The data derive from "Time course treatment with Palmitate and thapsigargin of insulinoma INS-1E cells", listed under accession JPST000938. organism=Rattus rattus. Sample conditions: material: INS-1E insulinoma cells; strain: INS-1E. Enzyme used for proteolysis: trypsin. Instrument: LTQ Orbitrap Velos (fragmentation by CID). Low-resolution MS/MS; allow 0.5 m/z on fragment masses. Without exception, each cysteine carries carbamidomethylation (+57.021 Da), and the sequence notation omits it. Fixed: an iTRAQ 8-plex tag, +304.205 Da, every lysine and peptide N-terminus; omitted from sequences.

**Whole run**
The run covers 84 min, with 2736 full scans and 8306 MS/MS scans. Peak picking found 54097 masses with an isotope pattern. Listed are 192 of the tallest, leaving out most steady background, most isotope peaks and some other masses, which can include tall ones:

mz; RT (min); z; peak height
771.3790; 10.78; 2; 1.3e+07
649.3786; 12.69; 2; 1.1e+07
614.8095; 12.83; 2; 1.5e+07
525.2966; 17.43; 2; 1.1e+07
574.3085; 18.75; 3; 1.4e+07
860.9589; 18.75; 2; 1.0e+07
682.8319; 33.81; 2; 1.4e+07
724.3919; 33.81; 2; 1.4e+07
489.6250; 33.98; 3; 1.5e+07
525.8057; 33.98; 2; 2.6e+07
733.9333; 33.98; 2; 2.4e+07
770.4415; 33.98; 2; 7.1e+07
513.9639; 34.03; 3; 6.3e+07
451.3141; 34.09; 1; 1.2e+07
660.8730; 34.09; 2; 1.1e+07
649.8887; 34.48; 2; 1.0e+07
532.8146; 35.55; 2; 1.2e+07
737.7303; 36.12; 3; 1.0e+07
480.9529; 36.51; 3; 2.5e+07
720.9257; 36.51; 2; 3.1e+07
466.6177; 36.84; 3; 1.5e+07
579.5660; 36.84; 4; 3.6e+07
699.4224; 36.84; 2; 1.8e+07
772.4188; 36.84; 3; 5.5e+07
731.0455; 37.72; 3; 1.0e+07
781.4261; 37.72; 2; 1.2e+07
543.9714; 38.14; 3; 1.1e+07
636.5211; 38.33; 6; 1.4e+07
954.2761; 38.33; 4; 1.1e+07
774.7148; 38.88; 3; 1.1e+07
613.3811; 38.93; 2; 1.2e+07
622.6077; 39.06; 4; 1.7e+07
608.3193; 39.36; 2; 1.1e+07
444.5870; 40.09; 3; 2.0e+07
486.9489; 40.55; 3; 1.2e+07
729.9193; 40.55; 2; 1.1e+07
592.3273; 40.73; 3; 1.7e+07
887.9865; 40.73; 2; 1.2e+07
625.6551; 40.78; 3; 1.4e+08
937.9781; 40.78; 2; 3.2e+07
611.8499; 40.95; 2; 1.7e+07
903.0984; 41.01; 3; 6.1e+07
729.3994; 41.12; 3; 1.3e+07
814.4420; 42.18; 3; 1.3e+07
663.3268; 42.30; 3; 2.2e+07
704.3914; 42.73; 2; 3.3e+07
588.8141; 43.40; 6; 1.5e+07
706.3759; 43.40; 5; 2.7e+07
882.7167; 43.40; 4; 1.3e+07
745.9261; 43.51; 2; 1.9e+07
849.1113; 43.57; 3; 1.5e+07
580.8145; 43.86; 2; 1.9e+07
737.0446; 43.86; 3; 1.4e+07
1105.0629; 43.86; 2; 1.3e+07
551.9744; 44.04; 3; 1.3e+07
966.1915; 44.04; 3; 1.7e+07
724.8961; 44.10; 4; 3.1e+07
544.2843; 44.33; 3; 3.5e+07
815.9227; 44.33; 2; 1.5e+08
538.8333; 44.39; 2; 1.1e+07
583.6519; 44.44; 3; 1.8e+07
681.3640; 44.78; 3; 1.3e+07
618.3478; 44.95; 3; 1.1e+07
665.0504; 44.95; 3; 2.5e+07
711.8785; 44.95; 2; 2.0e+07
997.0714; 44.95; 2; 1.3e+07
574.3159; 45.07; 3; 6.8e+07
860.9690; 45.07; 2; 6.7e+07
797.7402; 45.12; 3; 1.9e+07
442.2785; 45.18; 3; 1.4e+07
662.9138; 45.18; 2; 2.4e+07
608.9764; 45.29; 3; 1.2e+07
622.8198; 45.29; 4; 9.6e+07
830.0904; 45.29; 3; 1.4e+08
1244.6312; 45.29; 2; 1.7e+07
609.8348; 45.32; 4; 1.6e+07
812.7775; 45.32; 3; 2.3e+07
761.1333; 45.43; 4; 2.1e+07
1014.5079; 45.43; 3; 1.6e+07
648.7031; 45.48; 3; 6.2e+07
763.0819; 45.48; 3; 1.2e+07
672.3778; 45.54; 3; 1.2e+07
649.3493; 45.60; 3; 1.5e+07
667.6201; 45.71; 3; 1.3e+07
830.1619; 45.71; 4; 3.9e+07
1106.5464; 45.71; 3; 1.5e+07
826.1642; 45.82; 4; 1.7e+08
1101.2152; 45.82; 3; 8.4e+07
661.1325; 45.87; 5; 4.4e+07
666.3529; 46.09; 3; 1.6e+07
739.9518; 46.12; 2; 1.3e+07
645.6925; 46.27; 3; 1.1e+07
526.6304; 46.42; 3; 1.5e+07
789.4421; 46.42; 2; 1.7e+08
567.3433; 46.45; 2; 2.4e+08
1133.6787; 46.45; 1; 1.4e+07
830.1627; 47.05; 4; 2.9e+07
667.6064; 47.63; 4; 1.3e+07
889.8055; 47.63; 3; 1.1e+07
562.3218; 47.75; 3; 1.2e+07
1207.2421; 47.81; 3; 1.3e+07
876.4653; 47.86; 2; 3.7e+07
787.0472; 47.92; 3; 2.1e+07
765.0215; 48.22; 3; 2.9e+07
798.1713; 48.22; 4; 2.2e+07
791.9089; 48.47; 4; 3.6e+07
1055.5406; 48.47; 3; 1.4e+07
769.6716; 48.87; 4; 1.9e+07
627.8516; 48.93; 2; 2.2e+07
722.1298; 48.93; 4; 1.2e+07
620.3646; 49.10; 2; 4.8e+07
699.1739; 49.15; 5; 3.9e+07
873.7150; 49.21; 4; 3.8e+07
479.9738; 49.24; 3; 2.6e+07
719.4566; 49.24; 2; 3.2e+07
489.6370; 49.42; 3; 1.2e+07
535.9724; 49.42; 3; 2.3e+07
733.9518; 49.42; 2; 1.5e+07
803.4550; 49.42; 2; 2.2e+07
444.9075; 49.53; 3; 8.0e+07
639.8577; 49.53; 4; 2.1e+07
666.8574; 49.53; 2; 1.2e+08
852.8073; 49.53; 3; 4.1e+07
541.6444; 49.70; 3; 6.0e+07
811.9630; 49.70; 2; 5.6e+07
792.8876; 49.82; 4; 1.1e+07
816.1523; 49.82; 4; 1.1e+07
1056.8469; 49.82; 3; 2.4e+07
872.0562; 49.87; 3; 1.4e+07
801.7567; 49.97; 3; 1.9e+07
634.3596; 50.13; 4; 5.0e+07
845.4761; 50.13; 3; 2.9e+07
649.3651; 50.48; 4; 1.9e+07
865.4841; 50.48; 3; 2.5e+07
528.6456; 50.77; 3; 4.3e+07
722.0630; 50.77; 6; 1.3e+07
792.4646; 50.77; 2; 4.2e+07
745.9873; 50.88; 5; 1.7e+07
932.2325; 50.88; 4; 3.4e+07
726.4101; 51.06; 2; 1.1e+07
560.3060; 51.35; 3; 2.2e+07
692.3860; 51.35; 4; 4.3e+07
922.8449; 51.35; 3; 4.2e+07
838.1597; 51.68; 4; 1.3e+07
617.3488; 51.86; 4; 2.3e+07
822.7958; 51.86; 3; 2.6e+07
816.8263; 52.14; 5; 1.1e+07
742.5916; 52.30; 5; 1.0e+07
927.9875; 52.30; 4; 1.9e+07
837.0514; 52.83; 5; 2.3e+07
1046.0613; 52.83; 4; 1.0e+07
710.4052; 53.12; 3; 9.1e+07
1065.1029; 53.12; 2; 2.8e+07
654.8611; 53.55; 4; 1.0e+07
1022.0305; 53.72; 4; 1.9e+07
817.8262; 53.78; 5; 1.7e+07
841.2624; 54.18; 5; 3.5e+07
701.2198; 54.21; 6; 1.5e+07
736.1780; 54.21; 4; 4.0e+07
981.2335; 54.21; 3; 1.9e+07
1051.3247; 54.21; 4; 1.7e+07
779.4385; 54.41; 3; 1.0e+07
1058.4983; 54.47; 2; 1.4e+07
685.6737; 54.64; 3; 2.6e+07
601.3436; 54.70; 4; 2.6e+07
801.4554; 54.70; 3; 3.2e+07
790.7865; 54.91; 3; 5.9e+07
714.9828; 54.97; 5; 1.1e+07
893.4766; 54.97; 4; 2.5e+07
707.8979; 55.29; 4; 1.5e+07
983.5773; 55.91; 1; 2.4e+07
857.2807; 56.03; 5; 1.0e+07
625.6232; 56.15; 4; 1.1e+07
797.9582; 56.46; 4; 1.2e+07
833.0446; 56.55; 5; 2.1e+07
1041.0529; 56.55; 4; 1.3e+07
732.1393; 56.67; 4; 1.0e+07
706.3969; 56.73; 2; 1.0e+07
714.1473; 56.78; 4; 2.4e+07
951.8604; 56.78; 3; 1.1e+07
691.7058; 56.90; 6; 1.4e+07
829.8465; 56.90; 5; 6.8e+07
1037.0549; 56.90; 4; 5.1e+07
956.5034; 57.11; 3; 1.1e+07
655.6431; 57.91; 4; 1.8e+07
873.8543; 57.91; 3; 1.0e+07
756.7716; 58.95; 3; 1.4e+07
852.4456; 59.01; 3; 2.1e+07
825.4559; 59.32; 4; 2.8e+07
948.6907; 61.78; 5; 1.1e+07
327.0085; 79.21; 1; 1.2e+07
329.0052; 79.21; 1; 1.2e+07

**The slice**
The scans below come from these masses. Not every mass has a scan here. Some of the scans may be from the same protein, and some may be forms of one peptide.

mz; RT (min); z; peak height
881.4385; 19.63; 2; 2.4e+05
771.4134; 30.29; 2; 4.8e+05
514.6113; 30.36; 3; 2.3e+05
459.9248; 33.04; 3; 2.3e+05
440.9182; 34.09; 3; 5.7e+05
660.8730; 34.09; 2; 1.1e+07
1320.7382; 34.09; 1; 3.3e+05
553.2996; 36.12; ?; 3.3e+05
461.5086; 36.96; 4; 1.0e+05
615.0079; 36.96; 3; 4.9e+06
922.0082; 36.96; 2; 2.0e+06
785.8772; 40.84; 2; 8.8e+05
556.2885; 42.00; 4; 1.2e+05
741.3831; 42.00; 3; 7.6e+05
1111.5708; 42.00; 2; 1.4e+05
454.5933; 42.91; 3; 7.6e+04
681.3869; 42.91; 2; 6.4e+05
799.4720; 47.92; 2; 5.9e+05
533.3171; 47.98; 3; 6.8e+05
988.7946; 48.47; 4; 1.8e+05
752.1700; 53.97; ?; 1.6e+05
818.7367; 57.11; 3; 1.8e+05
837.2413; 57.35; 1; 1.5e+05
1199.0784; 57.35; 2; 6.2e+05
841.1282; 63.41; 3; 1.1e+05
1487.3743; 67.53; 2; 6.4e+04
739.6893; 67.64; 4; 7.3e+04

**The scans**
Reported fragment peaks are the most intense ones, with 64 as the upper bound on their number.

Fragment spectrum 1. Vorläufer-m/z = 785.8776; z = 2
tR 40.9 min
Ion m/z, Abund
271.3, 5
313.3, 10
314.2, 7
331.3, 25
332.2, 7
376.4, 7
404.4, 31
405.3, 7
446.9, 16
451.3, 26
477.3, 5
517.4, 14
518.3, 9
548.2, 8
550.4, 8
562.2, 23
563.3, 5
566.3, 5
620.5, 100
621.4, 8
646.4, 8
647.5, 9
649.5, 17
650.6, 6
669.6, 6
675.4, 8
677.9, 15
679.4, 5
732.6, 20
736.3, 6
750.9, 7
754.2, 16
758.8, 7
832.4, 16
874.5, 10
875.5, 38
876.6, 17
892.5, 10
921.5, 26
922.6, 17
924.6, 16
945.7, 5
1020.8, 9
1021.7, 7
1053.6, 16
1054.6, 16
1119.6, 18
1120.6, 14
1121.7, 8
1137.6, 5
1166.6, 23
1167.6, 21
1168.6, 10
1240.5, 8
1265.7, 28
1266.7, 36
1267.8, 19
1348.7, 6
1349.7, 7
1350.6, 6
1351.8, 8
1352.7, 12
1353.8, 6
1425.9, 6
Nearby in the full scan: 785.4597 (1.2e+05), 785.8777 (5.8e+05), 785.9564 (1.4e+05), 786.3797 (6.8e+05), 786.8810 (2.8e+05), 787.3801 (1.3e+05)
Ion assignments: [(646.4, "y5"), (1119.6, "y9"), (1053.6, "b6"), (1120.6, "y9 13C")]
Likeliest peptide: FPESCQDEVR [low, 40%]; or something unlisted [low, 60%]

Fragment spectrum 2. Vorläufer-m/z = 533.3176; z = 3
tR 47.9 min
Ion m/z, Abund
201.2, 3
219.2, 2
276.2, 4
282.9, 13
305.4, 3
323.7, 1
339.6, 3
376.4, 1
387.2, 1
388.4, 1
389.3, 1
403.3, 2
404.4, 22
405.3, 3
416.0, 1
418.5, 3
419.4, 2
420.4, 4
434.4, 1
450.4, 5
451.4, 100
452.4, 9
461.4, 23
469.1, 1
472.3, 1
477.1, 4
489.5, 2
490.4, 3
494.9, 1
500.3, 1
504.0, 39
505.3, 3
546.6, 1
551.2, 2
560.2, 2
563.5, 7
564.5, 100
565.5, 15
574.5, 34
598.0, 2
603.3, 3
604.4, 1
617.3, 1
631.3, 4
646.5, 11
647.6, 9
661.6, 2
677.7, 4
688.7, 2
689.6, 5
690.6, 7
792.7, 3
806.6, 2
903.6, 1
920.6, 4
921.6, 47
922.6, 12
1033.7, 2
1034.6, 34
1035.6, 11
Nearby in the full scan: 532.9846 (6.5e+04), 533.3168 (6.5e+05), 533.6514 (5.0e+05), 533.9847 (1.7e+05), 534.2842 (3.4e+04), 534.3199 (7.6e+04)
Ion assignments: [(451.4, "y1"), (564.5, "y2"), (282.9, "y2(2+)"), (677.7, "y3"), (792.7, "y4"), (477.1, "y5(2+)"), (404.4, "b1"), (646.5, "b3"), (921.6, "b5"), (461.4, "b5(2+)"), (1034.6, "b6"), (574.5, "b7(2+)"), (489.5, "a2"), (405.3, "b1 13C"), (452.4, "y1 13C"), (565.5, "y2 13C"), (922.6, "b5 13C"), (1035.6, "b6 13C")]
Likeliest peptide: VLECDIIK [high, 99%]

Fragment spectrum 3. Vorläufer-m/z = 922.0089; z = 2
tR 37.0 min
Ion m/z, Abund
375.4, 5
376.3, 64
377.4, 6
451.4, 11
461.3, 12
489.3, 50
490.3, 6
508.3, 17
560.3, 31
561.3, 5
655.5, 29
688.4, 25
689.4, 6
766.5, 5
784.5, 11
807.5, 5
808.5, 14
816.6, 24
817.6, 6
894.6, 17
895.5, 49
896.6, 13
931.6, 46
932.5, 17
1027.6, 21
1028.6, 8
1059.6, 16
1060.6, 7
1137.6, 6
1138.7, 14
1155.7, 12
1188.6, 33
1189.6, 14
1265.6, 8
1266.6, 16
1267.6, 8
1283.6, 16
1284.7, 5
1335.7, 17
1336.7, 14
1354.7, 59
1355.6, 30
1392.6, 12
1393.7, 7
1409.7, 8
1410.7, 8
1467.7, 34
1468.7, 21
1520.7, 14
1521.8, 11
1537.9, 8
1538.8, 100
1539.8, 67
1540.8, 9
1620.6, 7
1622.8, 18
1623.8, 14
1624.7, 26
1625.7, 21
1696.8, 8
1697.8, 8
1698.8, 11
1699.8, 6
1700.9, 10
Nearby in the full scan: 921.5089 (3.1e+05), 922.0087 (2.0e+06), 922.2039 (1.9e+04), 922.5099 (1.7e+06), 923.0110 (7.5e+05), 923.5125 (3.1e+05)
Ion assignments: [(451.4, "y1"), (508.3, "y2"), (655.5, "y3"), (784.5, "y4"), (1027.6, "y6"), (1155.7, "y7"), (1283.6, "y8"), (1354.7, "y9"), (1467.7, "y10"), (376.3, "b1"), (489.3, "b2"), (560.3, "b3"), (688.4, "b4"), (816.6, "b5"), (931.6, "b6"), (1059.6, "b7"), (1188.6, "b8"), (1335.7, "b9"), (1392.6, "b10"), (766.5, "y4-H2O"), (894.6, "y5-H2O"), (1137.6, "y7-H2O"), (1265.6, "y8-H2O"), (1266.6, "y8-NH3"), (461.3, "a2"), (377.4, "b1 13C"), (561.3, "b3 13C"), (689.4, "b4 13C"), (817.6, "b5 13C"), (932.5, "b6 13C"), (1028.6, "y6 13C"), (1060.6, "b7 13C"), (1189.6, "b8 13C"), (1267.6, "y8-NH3 13C"), (1284.7, "y8 13C"), (1355.6, "y9 13C"), (1393.7, "b10 13C"), (1468.7, "y10 13C")]
Likeliest peptide: AIAQQDQEFGK [high, 99%]

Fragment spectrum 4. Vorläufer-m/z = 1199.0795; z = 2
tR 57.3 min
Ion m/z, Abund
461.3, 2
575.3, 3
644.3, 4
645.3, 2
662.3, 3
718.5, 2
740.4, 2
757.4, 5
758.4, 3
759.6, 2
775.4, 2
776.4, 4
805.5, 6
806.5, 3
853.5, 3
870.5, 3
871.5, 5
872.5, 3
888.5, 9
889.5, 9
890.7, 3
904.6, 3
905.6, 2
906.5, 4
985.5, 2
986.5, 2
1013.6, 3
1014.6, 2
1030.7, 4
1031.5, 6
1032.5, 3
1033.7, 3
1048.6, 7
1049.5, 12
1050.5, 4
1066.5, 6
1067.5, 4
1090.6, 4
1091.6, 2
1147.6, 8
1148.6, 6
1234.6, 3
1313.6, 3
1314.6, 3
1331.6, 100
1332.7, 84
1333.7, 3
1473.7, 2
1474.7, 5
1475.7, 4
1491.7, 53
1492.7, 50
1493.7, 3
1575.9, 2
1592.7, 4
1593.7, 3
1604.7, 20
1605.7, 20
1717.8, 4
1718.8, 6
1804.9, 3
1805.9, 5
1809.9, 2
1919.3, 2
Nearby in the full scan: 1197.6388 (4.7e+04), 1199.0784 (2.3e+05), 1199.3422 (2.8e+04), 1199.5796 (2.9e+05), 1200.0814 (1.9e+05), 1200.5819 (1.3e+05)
Ion assignments: none
Likeliest peptide: not identified

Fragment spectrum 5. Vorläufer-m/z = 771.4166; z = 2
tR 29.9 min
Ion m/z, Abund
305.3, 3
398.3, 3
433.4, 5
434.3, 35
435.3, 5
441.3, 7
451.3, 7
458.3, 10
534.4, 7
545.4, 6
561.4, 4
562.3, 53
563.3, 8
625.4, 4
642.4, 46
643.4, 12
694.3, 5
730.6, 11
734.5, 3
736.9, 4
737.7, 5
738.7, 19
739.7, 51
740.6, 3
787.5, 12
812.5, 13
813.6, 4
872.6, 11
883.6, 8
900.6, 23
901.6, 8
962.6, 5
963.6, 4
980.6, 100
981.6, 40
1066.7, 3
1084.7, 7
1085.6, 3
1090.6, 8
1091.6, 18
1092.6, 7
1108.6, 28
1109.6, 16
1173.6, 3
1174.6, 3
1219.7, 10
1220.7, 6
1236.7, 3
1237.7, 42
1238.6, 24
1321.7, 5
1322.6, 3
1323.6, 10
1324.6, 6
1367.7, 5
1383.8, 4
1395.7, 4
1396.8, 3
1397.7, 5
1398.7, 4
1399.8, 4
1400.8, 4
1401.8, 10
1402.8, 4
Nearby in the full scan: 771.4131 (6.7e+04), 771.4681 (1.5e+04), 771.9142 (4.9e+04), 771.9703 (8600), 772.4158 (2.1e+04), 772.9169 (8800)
Ion assignments: [(458.3, "y4"), (642.4, "y6"), (812.5, "y8"), (980.6, "y10"), (1108.6, "y11"), (434.3, "b1"), (562.3, "b2"), (730.6, "b4"), (787.5, "b5"), (900.6, "b6"), (1084.7, "b8"), (1367.7, "b11"), (441.3, "y4-NH3"), (625.4, "y6-NH3"), (962.6, "y10-H2O"), (1090.6, "y11-H2O"), (1091.6, "y11-NH3"), (1066.7, "b8-H2O"), (534.4, "a2"), (872.6, "a6"), (435.3, "b1 13C"), (563.3, "b2 13C"), (643.4, "y6 13C"), (813.6, "y8 13C"), (901.6, "b6 13C"), (981.6, "y10 13C"), (1085.6, "b8 13C"), (1092.6, "y11-NH3 13C"), (1109.6, "y11 13C")]
Likeliest peptide: EQPAGLPSPGER [high, 99%]

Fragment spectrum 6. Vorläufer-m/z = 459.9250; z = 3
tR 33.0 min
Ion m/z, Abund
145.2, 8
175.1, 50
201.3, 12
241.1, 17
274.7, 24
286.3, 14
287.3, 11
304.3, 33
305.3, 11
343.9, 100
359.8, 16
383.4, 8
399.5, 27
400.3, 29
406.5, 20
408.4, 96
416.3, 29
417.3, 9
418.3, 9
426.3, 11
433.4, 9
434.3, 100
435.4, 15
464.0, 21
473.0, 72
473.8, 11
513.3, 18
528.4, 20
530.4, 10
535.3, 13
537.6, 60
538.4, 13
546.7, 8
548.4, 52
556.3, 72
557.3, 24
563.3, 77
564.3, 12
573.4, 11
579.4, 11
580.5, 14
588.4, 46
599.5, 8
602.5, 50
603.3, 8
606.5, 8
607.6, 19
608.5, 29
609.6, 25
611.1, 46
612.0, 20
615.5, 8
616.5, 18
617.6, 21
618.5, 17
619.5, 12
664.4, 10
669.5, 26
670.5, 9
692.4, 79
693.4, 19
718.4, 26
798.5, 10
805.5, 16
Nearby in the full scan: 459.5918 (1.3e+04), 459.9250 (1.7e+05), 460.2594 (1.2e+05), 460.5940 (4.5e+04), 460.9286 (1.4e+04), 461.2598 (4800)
Ion assignments: [(175.1, "y1"), (304.3, "y2"), (573.4, "y4"), (343.9, "y5(2+)"), (408.4, "y6(2+)"), (473.0, "y7(2+)"), (434.3, "b1"), (563.3, "b2"), (692.4, "b3"), (805.5, "b4"), (602.5, "b7(2+)"), (535.3, "a2"), (664.4, "a3"), (435.4, "b1 13C"), (564.3, "b2 13C"), (693.4, "b3 13C")]
Likeliest peptide: EEELLRER [medium, 80%]; or EEEIIRER [very low, 20%]
Mass alone cannot separate the I and L versions.

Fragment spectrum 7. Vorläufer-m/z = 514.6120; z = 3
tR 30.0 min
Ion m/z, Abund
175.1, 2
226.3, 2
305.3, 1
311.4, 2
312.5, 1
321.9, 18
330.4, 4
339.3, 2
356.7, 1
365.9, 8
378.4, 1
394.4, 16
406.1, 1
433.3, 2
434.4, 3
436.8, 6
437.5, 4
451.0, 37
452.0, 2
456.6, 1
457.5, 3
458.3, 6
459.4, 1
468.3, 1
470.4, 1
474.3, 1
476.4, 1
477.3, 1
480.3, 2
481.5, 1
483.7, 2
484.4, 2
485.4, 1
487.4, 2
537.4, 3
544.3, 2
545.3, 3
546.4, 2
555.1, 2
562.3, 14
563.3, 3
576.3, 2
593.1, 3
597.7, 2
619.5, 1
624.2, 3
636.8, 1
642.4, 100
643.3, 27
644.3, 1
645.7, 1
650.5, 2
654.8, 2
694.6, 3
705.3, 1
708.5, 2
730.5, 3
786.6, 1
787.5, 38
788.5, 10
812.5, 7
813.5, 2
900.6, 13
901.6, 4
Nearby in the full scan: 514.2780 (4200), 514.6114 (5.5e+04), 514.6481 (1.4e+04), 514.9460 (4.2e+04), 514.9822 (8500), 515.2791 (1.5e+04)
The same neutral mass as scan 5, in a different charge state and at about the same time. The peaks in common include that scan's b1, b2, b4, b5, b6, y4, y6 and y8.
Ion assignments: [(458.3, "y4"), (545.3, "y5"), (642.4, "y6"), (321.9, "y6(2+)"), (812.5, "y8"), (434.4, "b1"), (562.3, "b2"), (730.5, "b4"), (787.5, "b5"), (394.4, "b5(2+)"), (900.6, "b6"), (451.0, "b6(2+)"), (433.3, "y9-H2O(2+)"), (459.4, "y4 13C"), (563.3, "b2 13C"), (643.3, "y6 13C"), (788.5, "b5 13C"), (813.5, "y8 13C"), (901.6, "b6 13C")]
Likeliest peptide: EQPAGLPSPGER [high, 99%]

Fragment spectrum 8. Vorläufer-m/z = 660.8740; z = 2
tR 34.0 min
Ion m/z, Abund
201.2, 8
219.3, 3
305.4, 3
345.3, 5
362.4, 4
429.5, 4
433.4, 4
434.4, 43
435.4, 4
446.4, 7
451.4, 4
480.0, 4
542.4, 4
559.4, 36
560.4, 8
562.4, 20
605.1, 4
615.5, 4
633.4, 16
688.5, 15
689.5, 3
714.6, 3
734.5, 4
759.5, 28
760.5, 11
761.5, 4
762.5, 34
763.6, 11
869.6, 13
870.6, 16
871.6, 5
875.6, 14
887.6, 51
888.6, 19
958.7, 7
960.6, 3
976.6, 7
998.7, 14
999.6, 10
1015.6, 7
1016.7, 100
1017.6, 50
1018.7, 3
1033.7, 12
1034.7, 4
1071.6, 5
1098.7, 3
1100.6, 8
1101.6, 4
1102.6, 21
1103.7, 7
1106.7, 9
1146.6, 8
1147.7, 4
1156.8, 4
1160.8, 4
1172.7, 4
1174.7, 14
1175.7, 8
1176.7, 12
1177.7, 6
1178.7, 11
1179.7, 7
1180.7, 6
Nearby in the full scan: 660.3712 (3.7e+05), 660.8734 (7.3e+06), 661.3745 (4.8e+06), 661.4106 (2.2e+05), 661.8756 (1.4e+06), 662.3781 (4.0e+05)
Ion assignments: [(345.3, "y3"), (446.4, "y4"), (559.4, "y5"), (688.5, "y6"), (759.5, "y7"), (887.6, "y8"), (434.4, "b1"), (562.4, "b2"), (633.4, "b3"), (762.5, "b4"), (875.6, "b5"), (976.6, "b6"), (1033.7, "b7"), (1146.6, "b8"), (542.4, "y5-NH3"), (869.6, "y8-H2O"), (870.6, "y8-NH3"), (615.5, "b3-H2O"), (958.7, "b6-H2O"), (1015.6, "b7-H2O"), (1016.7, "b7-NH3"), (734.5, "a4"), (435.4, "b1 13C"), (560.4, "y5 13C"), (689.5, "y6 13C"), (760.5, "y7 13C"), (763.6, "b4 13C"), (871.6, "y8-NH3 13C"), (888.6, "y8 13C"), (1017.6, "b7-NH3 13C"), (1034.7, "b7 13C"), (1147.7, "b8 13C")]
Likeliest peptide: EQAELTGIR [high, 99%]

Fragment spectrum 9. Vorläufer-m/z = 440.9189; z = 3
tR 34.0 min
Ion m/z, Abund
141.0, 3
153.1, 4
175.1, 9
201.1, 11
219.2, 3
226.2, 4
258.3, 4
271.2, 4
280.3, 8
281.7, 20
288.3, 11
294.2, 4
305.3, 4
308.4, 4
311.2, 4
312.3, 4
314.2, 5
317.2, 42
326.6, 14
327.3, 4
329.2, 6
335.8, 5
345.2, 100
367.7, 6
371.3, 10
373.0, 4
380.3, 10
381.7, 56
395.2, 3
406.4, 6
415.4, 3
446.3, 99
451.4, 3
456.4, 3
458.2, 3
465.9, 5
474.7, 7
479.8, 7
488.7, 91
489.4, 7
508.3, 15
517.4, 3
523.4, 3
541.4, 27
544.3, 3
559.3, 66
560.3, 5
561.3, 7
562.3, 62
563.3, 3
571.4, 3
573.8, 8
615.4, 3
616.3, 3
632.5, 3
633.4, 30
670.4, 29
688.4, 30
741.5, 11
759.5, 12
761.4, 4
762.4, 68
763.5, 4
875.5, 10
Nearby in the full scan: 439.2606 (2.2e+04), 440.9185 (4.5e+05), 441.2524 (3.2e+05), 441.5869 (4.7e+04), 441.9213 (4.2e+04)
The same neutral mass as scan 8, in a different charge state and at about the same time. Recurring here: scan 8's b3, b4, b5, y3, y4, y5, y6 and y7.
Ion assignments: [(175.1, "y1"), (288.3, "y2"), (345.2, "y3"), (446.3, "y4"), (559.3, "y5"), (280.3, "y5(2+)"), (688.4, "y6"), (759.5, "y7"), (380.3, "y7(2+)"), (562.3, "b2"), (281.7, "b2(2+)"), (633.4, "b3"), (317.2, "b3(2+)"), (762.4, "b4"), (381.7, "b4(2+)"), (875.5, "b5"), (488.7, "b6(2+)"), (517.4, "b7(2+)"), (573.8, "b8(2+)"), (541.4, "y5-H2O"), (670.4, "y6-H2O"), (371.3, "y7-H2O(2+)"), (544.3, "b2-H2O"), (615.4, "b3-H2O"), (616.3, "b3-NH3"), (508.3, "b7-H2O(2+)"), (560.3, "y5 13C"), (563.3, "b2 13C"), (763.5, "b4 13C")]
Likeliest peptide: EQAELTGIR [high, 99%]

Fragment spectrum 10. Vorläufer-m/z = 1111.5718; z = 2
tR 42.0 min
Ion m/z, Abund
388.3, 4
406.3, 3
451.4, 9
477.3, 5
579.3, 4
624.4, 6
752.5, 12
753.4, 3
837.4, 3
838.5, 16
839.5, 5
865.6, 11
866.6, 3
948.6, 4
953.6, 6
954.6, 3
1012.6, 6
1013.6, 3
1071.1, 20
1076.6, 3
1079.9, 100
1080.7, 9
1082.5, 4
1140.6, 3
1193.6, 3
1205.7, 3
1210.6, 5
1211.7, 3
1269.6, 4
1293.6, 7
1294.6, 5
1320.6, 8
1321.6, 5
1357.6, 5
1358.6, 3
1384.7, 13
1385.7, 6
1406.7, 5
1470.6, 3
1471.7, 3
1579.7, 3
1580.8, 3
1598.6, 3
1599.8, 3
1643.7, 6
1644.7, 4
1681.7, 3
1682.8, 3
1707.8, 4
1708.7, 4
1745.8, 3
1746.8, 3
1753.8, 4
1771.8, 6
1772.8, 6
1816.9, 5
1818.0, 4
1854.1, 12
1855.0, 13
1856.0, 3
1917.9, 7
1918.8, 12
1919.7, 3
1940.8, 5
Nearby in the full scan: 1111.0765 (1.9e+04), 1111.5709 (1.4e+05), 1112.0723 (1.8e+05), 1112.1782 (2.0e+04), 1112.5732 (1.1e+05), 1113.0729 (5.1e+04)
Ion assignments: [(451.4, "y1"), (579.3, "y2"), (838.5, "y4"), (953.6, "y5"), (1082.5, "y6"), (1210.6, "y7"), (1357.6, "y8"), (1745.8, "y11"), (1816.9, "y12"), (406.3, "b1"), (477.3, "b2"), (624.4, "b3"), (752.5, "b4"), (865.6, "b5"), (1012.6, "b6"), (1140.6, "b7"), (1269.6, "b8"), (1384.7, "b9"), (1643.7, "b11"), (1771.8, "b12"), (1193.6, "y7-NH3"), (1580.8, "y10-H2O"), (1753.8, "b12-H2O"), (753.4, "b4 13C"), (839.5, "y4 13C"), (866.6, "b5 13C"), (954.6, "y5 13C"), (1013.6, "b6 13C"), (1211.7, "y7 13C"), (1358.6, "y8 13C"), (1385.7, "b9 13C"), (1644.7, "b11 13C"), (1746.8, "y11 13C"), (1772.8, "b12 13C"), (1818.0, "y12 13C")]
Likeliest peptide: TAFQLM(ox)QEDCVQK [high, 99%]

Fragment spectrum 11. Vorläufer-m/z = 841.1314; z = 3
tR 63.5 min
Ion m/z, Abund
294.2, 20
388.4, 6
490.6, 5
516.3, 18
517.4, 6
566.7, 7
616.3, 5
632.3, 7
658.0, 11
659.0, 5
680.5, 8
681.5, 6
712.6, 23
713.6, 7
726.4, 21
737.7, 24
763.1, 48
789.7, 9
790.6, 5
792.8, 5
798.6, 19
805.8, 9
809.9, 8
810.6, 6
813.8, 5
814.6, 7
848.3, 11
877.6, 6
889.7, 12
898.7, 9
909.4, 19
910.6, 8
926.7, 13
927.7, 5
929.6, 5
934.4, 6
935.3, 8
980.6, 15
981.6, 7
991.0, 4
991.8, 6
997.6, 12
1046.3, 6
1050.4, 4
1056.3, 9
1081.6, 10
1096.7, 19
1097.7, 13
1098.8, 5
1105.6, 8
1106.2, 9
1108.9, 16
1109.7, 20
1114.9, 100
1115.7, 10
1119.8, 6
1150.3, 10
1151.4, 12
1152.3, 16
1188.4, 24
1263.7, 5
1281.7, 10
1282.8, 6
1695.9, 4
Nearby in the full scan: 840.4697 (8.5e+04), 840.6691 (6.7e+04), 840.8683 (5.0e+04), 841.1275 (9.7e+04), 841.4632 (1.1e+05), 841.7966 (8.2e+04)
Ion assignments: [(294.2, "y2"), (726.4, "y3"), (926.7, "y5"), (997.6, "y6"), (909.4, "b5"), (980.6, "b6"), (1081.6, "b7"), (1281.7, "b9"), (763.1, "b11(2+)"), (898.7, "b14(2+)"), (1114.9, "b15(2+)"), (1188.4, "b16(2+)"), (1109.7, "y7-NH3"), (1263.7, "b9-H2O"), (789.7, "b12-H2O(2+)"), (889.7, "b14-H2O(2+)"), (1105.6, "b15-H2O(2+)"), (798.6, "b12(2+) or y12-NH3(2+)"), (910.6, "b5 13C"), (927.7, "y5 13C"), (981.6, "b6 13C"), (1282.8, "b9 13C")]
Likeliest peptide: NLDYVATSINEAVTKFQ [high, 99%]

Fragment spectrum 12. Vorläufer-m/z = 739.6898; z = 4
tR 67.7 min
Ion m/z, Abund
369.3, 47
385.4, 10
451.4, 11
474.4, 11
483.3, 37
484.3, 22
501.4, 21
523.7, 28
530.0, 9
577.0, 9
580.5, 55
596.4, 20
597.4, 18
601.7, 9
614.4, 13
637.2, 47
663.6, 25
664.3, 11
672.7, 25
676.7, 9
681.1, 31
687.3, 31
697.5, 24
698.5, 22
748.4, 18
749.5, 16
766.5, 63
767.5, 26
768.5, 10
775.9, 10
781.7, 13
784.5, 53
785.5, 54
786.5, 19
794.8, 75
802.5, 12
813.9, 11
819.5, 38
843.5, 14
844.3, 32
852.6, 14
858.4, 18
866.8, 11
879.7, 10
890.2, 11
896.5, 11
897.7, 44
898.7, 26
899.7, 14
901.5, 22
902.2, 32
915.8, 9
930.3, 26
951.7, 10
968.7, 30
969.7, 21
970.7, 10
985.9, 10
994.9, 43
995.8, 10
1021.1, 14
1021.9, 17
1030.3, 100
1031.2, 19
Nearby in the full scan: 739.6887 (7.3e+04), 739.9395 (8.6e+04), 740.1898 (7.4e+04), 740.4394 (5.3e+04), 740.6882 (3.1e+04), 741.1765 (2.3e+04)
Ion assignments: [(501.4, "y4"), (614.4, "y5"), (697.5, "y6"), (784.5, "y7"), (897.7, "y8"), (968.7, "y9"), (369.3, "b1(2+)"), (474.4, "b3(2+)"), (580.5, "b5(2+)"), (637.2, "b6(2+)"), (672.7, "b7(2+)"), (794.8, "b9(2+)"), (844.3, "b10(2+)"), (901.5, "b11(2+)"), (930.3, "b12(2+)"), (994.9, "b13(2+)"), (1030.3, "b14(2+)"), (483.3, "y4-H2O"), (898.7, "y8 13C"), (969.7, "y9 13C")]
Likeliest peptide: KPLVIIAEDVDGEALST(-h2o)LVLNR [low, 50%]; or KPLVIIAEDVDGEALS(-h2o)TLVLNR [low, 40%]
Localization is not certain.

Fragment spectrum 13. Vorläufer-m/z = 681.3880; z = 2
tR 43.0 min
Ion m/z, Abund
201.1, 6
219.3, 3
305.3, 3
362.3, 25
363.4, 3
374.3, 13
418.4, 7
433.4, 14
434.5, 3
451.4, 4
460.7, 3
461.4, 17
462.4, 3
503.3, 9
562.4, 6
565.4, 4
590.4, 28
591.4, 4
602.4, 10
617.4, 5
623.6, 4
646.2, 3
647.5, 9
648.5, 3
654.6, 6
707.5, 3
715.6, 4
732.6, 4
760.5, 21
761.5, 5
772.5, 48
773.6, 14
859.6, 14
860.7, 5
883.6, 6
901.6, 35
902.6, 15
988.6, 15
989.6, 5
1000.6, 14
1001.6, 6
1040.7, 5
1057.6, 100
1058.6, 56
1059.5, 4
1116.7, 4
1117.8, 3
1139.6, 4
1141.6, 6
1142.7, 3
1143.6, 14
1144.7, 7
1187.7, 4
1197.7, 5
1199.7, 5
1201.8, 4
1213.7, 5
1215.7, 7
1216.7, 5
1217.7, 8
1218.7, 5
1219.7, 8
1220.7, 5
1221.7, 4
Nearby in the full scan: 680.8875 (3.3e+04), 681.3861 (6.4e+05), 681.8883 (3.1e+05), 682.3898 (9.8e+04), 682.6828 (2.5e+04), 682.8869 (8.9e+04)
Ion assignments: [(374.3, "y3"), (503.3, "y4"), (602.4, "y5"), (715.6, "y6"), (772.5, "y7"), (901.6, "y8"), (451.4, "y8(2+)"), (1000.6, "y9"), (362.3, "b1"), (461.4, "b2"), (590.4, "b3"), (647.5, "b4"), (760.5, "b5"), (859.6, "b6"), (988.6, "b7"), (1116.7, "b8"), (1187.7, "b9"), (433.4, "a2"), (562.4, "a3"), (363.4, "b1 13C"), (462.4, "b2 13C"), (591.4, "b3 13C"), (648.5, "b4 13C"), (761.5, "b5 13C"), (773.6, "y7 13C"), (860.7, "b6 13C"), (902.6, "y8 13C"), (989.6, "b7 13C"), (1001.6, "y9 13C"), (1117.8, "b8 13C")]
Likeliest peptide: GVEGLVEQAR [high, 99%]

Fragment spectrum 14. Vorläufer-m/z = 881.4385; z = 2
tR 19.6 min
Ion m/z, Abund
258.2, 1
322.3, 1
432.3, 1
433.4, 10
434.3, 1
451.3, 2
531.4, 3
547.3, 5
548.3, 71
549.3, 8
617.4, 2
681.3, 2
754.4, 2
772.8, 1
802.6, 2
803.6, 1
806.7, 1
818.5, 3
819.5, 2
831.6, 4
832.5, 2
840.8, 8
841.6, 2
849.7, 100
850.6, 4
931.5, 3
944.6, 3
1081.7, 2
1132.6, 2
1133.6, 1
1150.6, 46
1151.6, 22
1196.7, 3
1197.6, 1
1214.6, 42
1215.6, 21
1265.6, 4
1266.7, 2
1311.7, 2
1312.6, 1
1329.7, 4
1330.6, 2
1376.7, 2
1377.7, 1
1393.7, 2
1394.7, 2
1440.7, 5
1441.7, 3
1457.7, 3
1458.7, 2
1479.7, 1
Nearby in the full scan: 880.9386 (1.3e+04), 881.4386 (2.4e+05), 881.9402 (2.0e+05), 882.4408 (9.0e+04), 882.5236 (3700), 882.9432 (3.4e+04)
Ion assignments: [(681.3, "y5"), (818.5, "y6"), (931.5, "y7"), (1214.6, "y10"), (1329.7, "y11"), (433.4, "b1"), (548.3, "b2"), (831.6, "b5"), (944.6, "b6"), (1081.7, "b7"), (1440.7, "b10"), (1196.7, "y10-H2O"), (531.4, "b2-NH3"), (617.4, "a3"), (434.3, "b1 13C"), (549.3, "b2 13C"), (819.5, "y6 13C"), (832.5, "b5 13C"), (1215.6, "y10 13C"), (1330.6, "y11 13C"), (1441.7, "b10 13C")]
Likeliest peptide: QDPSVLHTEEM(ox)R [high, 99%]

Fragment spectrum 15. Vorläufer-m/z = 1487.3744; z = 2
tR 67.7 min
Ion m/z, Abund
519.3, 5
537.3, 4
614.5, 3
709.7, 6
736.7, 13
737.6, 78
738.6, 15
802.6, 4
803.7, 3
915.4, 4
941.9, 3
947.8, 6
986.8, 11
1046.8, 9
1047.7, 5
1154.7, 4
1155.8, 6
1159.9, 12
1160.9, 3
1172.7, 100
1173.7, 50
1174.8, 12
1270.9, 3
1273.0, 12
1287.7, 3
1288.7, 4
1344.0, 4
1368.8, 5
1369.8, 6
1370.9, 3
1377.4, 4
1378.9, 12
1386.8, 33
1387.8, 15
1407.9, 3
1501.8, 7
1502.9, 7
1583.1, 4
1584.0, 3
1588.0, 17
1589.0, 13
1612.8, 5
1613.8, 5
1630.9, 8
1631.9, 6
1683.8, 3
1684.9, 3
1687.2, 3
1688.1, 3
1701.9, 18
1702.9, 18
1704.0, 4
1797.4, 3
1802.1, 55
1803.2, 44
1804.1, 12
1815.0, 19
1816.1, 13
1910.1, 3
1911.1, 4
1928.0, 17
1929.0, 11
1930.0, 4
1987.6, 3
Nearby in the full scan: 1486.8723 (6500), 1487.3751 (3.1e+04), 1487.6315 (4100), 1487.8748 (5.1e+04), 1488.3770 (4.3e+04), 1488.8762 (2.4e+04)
Ion assignments: [(614.5, "y5"), (802.6, "y7"), (986.8, "y9"), (1172.7, "y11"), (1287.7, "y12"), (1386.8, "y13"), (1501.8, "y14"), (1630.9, "y15"), (1701.9, "y16"), (1815.0, "y17"), (1928.0, "y18"), (737.6, "b1"), (947.8, "b3"), (1046.8, "b4"), (1159.9, "b5"), (1273.0, "b6"), (1344.0, "b7"), (1588.0, "b9"), (1687.2, "b10"), (1802.1, "b11"), (1154.7, "y11-H2O"), (1155.8, "y11-NH3"), (1368.8, "y13-H2O"), (1369.8, "y13-NH3"), (1910.1, "y18-H2O"), (709.7, "a1"), (738.6, "b1 13C"), (1047.7, "b4 13C"), (1160.9, "b5 13C"), (1173.7, "y11 13C"), (1370.9, "y13-NH3 13C"), (1387.8, "y13 13C"), (1502.9, "y14 13C"), (1589.0, "b9 13C"), (1631.9, "y15 13C"), (1688.1, "b10 13C"), (1702.9, "y16 13C"), (1803.2, "b11 13C"), (1816.1, "y17 13C"), (1929.0, "y18 13C")]
Likeliest peptide: KPLVIIAEDVDGEALSTLVLNR [high, 99%]

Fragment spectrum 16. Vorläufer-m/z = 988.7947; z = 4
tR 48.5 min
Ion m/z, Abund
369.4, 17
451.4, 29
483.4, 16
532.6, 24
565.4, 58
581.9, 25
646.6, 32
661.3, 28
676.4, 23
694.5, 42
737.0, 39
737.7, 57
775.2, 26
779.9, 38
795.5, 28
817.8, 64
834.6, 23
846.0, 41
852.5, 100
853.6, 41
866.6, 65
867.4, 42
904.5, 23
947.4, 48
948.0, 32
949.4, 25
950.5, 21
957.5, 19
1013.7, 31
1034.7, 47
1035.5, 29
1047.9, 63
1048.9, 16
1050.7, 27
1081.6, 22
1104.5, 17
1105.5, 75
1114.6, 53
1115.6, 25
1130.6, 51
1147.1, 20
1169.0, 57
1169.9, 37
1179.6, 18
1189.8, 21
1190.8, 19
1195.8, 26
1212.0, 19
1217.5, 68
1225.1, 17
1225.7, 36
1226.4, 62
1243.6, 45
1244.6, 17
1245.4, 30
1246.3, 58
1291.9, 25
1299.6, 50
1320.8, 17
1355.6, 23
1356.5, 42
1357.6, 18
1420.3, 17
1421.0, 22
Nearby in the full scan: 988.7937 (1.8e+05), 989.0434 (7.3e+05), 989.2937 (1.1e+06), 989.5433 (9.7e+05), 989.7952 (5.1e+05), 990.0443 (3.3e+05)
Ion assignments: none
Likeliest peptide: unidentified

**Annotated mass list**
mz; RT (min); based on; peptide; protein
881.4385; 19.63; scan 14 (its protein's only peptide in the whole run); QDPSVLHTEEM(ox)R; St13 (rests on one peptide)
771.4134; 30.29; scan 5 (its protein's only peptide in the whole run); EQPAGLPSPGER; Ctdp1 (rests on one peptide)
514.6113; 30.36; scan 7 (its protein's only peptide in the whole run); EQPAGLPSPGER; Ctdp1 (rests on one peptide)
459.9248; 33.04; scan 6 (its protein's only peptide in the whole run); EEELLRER (I or L uncertain); Dpp9 (rests on one peptide)
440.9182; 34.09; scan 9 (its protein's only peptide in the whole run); EQAELTGIR; Pgam5 (rests on one peptide)
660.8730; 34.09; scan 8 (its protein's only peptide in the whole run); EQAELTGIR; Pgam5 (rests on one peptide)
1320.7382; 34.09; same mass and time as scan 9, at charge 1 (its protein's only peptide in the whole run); EQAELTGIR; Pgam5 (rests on one peptide)
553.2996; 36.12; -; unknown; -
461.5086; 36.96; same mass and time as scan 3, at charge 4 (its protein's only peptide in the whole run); AIAQQDQEFGK; Tnks1bp1 (rests on one peptide)
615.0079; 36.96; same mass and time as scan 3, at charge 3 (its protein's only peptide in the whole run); AIAQQDQEFGK; Tnks1bp1 (rests on one peptide)
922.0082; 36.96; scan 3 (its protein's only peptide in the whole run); AIAQQDQEFGK; Tnks1bp1 (rests on one peptide)
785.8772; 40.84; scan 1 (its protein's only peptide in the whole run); FPESCQDEVR (only a guess); Cluh, if the peptide is right (rests on one peptide)
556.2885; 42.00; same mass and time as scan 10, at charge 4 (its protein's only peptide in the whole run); TAFQLM(ox)QEDCVQK; Epg5 (rests on one peptide)
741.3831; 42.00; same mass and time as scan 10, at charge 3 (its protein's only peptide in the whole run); TAFQLM(ox)QEDCVQK; Epg5 (rests on one peptide)
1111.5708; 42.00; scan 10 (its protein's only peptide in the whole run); TAFQLM(ox)QEDCVQK; Epg5 (rests on one peptide)
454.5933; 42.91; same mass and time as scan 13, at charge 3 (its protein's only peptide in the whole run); GVEGLVEQAR; Ift172 (rests on one peptide)
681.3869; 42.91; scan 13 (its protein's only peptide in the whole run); GVEGLVEQAR; Ift172 (rests on one peptide)
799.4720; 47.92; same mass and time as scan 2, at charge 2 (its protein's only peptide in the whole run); VLECDIIK; Rbm4b (rests on one peptide)
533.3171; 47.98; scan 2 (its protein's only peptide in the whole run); VLECDIIK; Rbm4b (rests on one peptide)
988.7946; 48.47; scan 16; unknown; -
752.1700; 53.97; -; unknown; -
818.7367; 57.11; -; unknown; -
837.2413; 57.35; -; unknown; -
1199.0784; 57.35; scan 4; unknown; -
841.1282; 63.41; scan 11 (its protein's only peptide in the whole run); NLDYVATSINEAVTKFQ; Got1 (rests on one peptide)
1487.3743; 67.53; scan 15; KPLVIIAEDVDGEALSTLVLNR; Hspd1
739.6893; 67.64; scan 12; KPLVIIAEDVDGEALST(-h2o)LVLNR (site uncertain); Hspd1